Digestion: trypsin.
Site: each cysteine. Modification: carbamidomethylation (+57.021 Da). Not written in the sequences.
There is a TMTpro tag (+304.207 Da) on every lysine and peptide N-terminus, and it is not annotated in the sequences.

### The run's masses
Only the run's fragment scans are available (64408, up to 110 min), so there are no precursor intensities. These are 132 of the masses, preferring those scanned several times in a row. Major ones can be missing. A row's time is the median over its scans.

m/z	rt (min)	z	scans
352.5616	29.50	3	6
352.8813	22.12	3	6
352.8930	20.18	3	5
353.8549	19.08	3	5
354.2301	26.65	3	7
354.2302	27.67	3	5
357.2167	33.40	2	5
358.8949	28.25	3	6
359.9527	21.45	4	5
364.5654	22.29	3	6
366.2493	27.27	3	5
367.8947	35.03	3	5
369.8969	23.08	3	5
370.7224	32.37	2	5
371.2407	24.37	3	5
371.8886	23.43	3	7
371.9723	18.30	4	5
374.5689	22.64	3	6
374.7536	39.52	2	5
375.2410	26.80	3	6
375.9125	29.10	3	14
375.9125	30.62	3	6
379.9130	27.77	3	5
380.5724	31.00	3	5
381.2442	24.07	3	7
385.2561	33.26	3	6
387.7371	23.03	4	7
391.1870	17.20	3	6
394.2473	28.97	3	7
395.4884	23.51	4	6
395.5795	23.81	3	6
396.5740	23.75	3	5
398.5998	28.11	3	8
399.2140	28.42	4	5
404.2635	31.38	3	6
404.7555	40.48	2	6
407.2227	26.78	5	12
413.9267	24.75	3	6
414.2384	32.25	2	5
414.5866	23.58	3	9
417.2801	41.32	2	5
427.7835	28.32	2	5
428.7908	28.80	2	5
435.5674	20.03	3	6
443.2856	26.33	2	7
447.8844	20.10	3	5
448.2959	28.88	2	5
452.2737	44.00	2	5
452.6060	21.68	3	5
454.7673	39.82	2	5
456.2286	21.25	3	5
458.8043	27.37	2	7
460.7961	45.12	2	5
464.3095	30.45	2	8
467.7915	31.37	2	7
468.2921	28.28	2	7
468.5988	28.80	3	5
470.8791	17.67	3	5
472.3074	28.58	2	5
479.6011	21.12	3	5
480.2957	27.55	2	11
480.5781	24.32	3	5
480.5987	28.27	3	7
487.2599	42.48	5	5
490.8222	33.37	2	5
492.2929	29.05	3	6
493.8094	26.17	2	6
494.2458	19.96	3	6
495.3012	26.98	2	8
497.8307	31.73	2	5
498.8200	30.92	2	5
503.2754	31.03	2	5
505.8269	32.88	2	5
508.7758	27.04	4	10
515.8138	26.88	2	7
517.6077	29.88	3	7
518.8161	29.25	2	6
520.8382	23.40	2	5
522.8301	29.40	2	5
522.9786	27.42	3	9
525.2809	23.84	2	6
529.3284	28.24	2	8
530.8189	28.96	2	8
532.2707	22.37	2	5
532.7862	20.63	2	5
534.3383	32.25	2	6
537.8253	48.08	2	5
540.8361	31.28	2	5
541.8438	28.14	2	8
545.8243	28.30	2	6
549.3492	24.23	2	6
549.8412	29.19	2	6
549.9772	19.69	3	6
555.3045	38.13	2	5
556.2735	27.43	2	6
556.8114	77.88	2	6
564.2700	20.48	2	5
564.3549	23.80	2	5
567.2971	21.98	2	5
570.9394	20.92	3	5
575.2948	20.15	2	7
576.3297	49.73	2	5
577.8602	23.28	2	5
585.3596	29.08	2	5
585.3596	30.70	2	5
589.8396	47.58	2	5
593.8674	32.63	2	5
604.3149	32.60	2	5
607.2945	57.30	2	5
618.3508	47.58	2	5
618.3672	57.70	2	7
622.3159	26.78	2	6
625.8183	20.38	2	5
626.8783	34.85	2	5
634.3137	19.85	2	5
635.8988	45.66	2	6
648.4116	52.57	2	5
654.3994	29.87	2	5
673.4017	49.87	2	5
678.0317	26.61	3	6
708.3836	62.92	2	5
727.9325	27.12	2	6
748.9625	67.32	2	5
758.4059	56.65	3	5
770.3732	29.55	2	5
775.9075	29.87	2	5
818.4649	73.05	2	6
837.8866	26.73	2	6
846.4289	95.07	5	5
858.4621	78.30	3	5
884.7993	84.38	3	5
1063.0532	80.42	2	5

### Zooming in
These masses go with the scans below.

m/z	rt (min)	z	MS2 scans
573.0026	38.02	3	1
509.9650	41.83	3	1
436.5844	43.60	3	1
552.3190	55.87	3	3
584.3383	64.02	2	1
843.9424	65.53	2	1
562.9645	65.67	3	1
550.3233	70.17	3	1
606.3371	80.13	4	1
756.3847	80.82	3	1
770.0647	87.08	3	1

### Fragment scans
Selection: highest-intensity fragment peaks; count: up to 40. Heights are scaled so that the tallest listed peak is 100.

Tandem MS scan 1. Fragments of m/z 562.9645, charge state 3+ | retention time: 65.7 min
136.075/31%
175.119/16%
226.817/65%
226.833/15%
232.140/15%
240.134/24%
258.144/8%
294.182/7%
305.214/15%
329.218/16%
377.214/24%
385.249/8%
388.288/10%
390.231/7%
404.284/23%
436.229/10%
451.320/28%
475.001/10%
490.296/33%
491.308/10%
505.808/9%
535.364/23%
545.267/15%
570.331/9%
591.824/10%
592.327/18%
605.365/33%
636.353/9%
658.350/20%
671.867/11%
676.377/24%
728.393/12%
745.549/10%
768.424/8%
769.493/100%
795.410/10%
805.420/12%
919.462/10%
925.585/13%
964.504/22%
Best match: VSNYNEWITTR [99%]
Assigned peaks: y1 at 175.119, y3 at 377.214, y4 at 490.296, y5 at 676.377, y6 at 805.420, y7 at 919.462, b1 at 404.284, b2 at 491.308, b3 at 605.365, b4 at 768.424, imm(Y) at 136.075, intact tag at 305.214

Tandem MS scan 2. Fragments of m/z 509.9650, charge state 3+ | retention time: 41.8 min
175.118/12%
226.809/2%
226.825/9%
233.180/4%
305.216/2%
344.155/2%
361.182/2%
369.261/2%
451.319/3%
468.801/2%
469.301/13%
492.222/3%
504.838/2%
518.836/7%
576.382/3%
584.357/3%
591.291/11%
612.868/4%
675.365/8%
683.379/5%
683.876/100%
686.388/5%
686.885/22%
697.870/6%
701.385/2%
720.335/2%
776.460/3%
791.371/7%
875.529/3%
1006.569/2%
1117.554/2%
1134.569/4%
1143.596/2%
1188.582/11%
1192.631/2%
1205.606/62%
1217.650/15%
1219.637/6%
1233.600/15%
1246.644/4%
Best match: KAEVMGER [99%]
Assigned peaks: y1 at 175.118, y3 at 361.182, y4 at 492.222, y5 at 591.291, y6 at 720.335, y7 at 791.371, b1^2+ at 369.261, b3^2+ at 469.301, b4^2+ at 518.836, b5^2+ at 584.357, b6^2+ at 612.868, y3-NH3 at 344.155, intact tag at 305.216

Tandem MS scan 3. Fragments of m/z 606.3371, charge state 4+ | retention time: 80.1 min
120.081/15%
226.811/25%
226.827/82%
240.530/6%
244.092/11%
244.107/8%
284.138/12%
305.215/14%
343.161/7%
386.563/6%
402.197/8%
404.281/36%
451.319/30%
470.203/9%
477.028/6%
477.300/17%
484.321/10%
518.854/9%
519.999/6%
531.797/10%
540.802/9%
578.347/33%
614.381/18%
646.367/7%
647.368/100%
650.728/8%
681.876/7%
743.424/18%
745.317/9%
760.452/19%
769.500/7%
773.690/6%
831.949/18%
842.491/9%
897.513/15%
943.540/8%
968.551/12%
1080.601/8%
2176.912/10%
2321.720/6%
Best match: VQDIPWGELHTVEYK [99%]
Assigned peaks: y1 at 451.319, y2 at 614.381, y3 at 743.424, y4 at 842.491, y5 at 943.540, y6 at 1080.601, y6^2+ at 540.802, y11^2+ at 831.949, b1 at 404.281, b3 at 647.368, b4 at 760.452, y6-H2O^2+ at 531.797, int. QD at 244.092, int. WG at 244.107, int. PW at 284.138, int. PWGE at 470.203, intact tag at 305.215

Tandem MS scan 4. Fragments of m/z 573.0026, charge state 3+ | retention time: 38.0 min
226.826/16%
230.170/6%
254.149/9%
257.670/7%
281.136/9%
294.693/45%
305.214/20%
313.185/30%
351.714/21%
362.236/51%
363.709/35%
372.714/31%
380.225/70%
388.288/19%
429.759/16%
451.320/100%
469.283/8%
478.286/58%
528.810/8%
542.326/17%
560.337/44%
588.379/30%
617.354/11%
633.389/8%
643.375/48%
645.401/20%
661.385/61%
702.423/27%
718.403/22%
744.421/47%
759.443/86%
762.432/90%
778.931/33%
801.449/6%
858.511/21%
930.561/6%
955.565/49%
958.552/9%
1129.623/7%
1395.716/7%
Best match: GPTTTPVGGGHK [99%]
Assigned peaks: y1 at 451.320, y2 at 588.379, y2^2+ at 294.693, y3 at 645.401, y4 at 702.423, y4^2+ at 351.714, y5 at 759.443, y5^2+ at 380.225, y6 at 858.511, y6^2+ at 429.759, y7 at 955.565, y7^2+ at 478.286, y8^2+ at 528.810, b1 at 362.236, b3 at 560.337, b4 at 661.385, b5 at 762.432, b7 at 958.552, b10 at 1129.623, b3-H2O at 542.326, b4-H2O at 643.375, b5-H2O at 744.421, a4 at 633.389, a7 at 930.561, int. PVG at 254.149, intact tag at 305.214

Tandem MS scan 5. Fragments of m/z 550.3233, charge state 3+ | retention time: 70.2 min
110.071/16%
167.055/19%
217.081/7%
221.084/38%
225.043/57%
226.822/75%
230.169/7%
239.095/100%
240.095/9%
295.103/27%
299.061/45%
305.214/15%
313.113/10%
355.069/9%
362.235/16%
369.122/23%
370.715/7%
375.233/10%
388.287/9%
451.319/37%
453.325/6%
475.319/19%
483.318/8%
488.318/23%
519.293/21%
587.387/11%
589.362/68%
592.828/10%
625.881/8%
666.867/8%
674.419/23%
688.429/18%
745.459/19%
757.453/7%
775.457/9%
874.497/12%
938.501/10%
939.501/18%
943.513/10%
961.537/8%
Best match: GLNVSEASVLVTR [99%]
Assigned peaks: y3 at 375.233, y4 at 488.318, y5 at 587.387, y6 at 674.419, y7 at 745.459, y8 at 874.497, y9 at 961.537, b1 at 362.235, b2 at 475.319, b3 at 589.362, b4 at 688.429, b5 at 775.457, y9-H2O at 943.513, b5-H2O at 757.453, intact tag at 305.214

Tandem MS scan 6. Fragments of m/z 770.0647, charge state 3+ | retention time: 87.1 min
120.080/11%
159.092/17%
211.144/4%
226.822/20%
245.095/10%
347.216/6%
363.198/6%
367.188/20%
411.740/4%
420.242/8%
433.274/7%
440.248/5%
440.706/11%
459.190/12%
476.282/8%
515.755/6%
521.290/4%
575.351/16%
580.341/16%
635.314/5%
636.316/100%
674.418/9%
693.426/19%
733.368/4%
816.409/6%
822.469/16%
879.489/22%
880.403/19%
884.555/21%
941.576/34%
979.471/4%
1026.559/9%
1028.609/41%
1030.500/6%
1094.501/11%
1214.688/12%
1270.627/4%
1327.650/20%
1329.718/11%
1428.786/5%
Best match: DTDPM[Oxidation]VDWSGPLVVLTSR [99%]
Assigned peaks: y3 at 363.198, y4 at 476.282, y5 at 575.351, y6 at 674.418, y8 at 884.555, y9 at 941.576, y10 at 1028.609, y11 at 1214.688, y12 at 1329.718, y13 at 1428.786, b1 at 420.242, b2 at 521.290, b3 at 636.316, b4 at 733.368, b5 at 880.403, b6 at 979.471, b7 at 1094.501, b5-CH4SO at 816.409, b7-CH4SO at 1030.500, int. PL at 211.144, int. PM[Oxidation] at 245.095, int. DPM[Oxidation]V at 459.190, imm(W) at 159.092

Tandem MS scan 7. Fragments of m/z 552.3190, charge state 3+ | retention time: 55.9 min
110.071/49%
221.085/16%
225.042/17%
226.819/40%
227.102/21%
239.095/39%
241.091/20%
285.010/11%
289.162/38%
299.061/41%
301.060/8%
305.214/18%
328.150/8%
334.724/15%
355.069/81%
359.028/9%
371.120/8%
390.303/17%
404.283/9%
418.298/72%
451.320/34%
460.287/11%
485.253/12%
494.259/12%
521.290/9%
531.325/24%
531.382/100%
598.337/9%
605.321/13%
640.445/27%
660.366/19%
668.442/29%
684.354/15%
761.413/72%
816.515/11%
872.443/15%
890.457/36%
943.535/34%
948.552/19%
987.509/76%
Best match: LLHPETEAALTR [99%]
Assigned peaks: y4 at 460.287, y5 at 531.325, y6 at 660.366, y7 at 761.413, y8 at 890.457, y9 at 987.509, y9^2+ at 494.259, b1 at 418.298, b2 at 531.382, b3 at 668.442, b3^2+ at 334.724, b8^2+ at 598.337, y8-H2O at 872.443, y9-H2O^2+ at 485.253, a1 at 390.303, a3 at 640.445, int. PE at 227.102, int. PET at 328.150, imm(H) at 110.071, intact tag at 305.214

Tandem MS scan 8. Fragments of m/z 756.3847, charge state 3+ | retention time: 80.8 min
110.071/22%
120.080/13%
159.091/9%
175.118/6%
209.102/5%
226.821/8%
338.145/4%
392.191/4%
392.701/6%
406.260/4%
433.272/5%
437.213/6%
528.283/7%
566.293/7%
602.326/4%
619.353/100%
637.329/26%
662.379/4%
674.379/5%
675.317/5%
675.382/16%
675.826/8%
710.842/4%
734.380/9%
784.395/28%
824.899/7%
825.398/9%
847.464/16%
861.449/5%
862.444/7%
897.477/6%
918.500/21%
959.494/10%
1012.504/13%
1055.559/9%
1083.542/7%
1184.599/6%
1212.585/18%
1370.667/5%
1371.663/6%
Best match: TCAFIDAEHALDPIYAR [99%]
Assigned peaks: y1 at 175.118, y5 at 619.353, y6 at 734.380, y7 at 847.464, y8 at 918.500, y9 at 1055.559, y9^2+ at 528.283, y10 at 1184.599, y12 at 1370.667, b1 at 406.260, b2 at 566.293, b3 at 637.329, b4 at 784.395, b5 at 897.477, b6 at 1012.504, b7 at 1083.542, b8 at 1212.585, b10^2+ at 710.842, b12^2+ at 824.899, y3-NH3 at 392.191, y5-NH3 at 602.326, int. HA at 209.102, int. AEH at 338.145, int. HALD at 437.213, imm(H) at 110.071, imm(F) at 120.080, b12^2+ M+1 at 825.398, y12 M+1 at 1371.663

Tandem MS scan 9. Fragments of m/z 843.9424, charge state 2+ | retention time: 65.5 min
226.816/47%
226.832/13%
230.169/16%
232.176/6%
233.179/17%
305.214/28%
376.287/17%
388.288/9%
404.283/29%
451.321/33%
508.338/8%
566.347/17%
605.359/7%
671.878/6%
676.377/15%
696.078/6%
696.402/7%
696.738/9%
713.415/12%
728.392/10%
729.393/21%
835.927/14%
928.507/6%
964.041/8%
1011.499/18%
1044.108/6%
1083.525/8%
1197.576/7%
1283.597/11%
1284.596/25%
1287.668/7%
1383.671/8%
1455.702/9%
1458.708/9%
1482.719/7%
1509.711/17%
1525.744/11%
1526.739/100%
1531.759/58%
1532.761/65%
Same neutral mass as scan 1, at another charge and at about the same time. Shared peaks include that scan's b1, b3 and y5.
Best match: VSNYNEWITTR [90%]
Assigned peaks: y5 at 676.377, y10 at 1283.597, b1 at 404.283, b3 at 605.359, b6 at 1011.499, b7 at 1197.576, a1 at 376.287, intact tag at 305.214

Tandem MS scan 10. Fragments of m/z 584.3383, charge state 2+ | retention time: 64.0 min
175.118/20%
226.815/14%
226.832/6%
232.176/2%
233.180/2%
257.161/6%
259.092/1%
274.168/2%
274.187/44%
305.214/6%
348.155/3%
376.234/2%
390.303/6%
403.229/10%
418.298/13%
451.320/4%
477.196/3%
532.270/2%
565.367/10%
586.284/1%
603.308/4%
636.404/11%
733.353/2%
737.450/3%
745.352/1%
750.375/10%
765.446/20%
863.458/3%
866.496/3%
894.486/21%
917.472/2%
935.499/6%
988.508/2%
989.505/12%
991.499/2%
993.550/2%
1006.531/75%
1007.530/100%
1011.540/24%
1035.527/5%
Best match: LFAELDR [99%]
Assigned peaks: y1 at 175.118, y3 at 403.229, y4 at 532.270, y5 at 603.308, y6 at 750.375, b1 at 418.298, b2 at 565.367, b3 at 636.404, b4 at 765.446, b6 at 993.550, y5-NH3 at 586.284, y6-NH3 at 733.353, a1 at 390.303, a4 at 737.450, int. FAE at 348.155, intact tag at 305.214

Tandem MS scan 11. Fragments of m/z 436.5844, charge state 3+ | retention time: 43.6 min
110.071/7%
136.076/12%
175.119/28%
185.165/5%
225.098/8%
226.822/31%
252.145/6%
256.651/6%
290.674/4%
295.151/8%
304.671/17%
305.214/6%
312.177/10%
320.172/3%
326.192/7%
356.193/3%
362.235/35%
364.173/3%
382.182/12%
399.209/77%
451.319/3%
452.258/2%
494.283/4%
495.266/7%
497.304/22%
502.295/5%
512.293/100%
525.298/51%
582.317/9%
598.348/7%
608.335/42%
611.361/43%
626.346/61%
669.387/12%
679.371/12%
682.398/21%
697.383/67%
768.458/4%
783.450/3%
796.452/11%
Best match: GYTAVISHR [99%]
Assigned peaks: y1 at 175.119, y2 at 312.177, y3 at 399.209, y4 at 512.293, y4^2+ at 256.651, y5 at 611.361, y6 at 682.398, y7 at 783.450, b1 at 362.235, b2 at 525.298, b3 at 626.346, b4 at 697.383, b5 at 796.452, y2-NH3 at 295.151, y3-NH3 at 382.182, y4-H2O at 494.283, y4-NH3 at 495.266, b3-H2O at 608.335, b4-H2O at 679.371, a2 at 497.304, a3 at 598.348, a4 at 669.387, a5 at 768.458, int. SH at 225.098, imm(H) at 110.071, imm(Y) at 136.076, intact tag at 305.214

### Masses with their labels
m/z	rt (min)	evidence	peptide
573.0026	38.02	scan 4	GPTTTPVGGGHK
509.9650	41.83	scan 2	KAEVMGER
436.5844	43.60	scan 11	GYTAVISHR
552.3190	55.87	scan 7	LLHPETEAALTR
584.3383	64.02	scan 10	LFAELDR
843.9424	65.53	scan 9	VSNYNEWITTR
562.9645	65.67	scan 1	VSNYNEWITTR
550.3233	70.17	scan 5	GLNVSEASVLVTR
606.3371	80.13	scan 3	VQDIPWGELHTVEYK
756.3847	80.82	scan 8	TCAFIDAEHALDPIYAR
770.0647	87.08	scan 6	DTDPM[Oxidation]VDWSGPLVVLTSR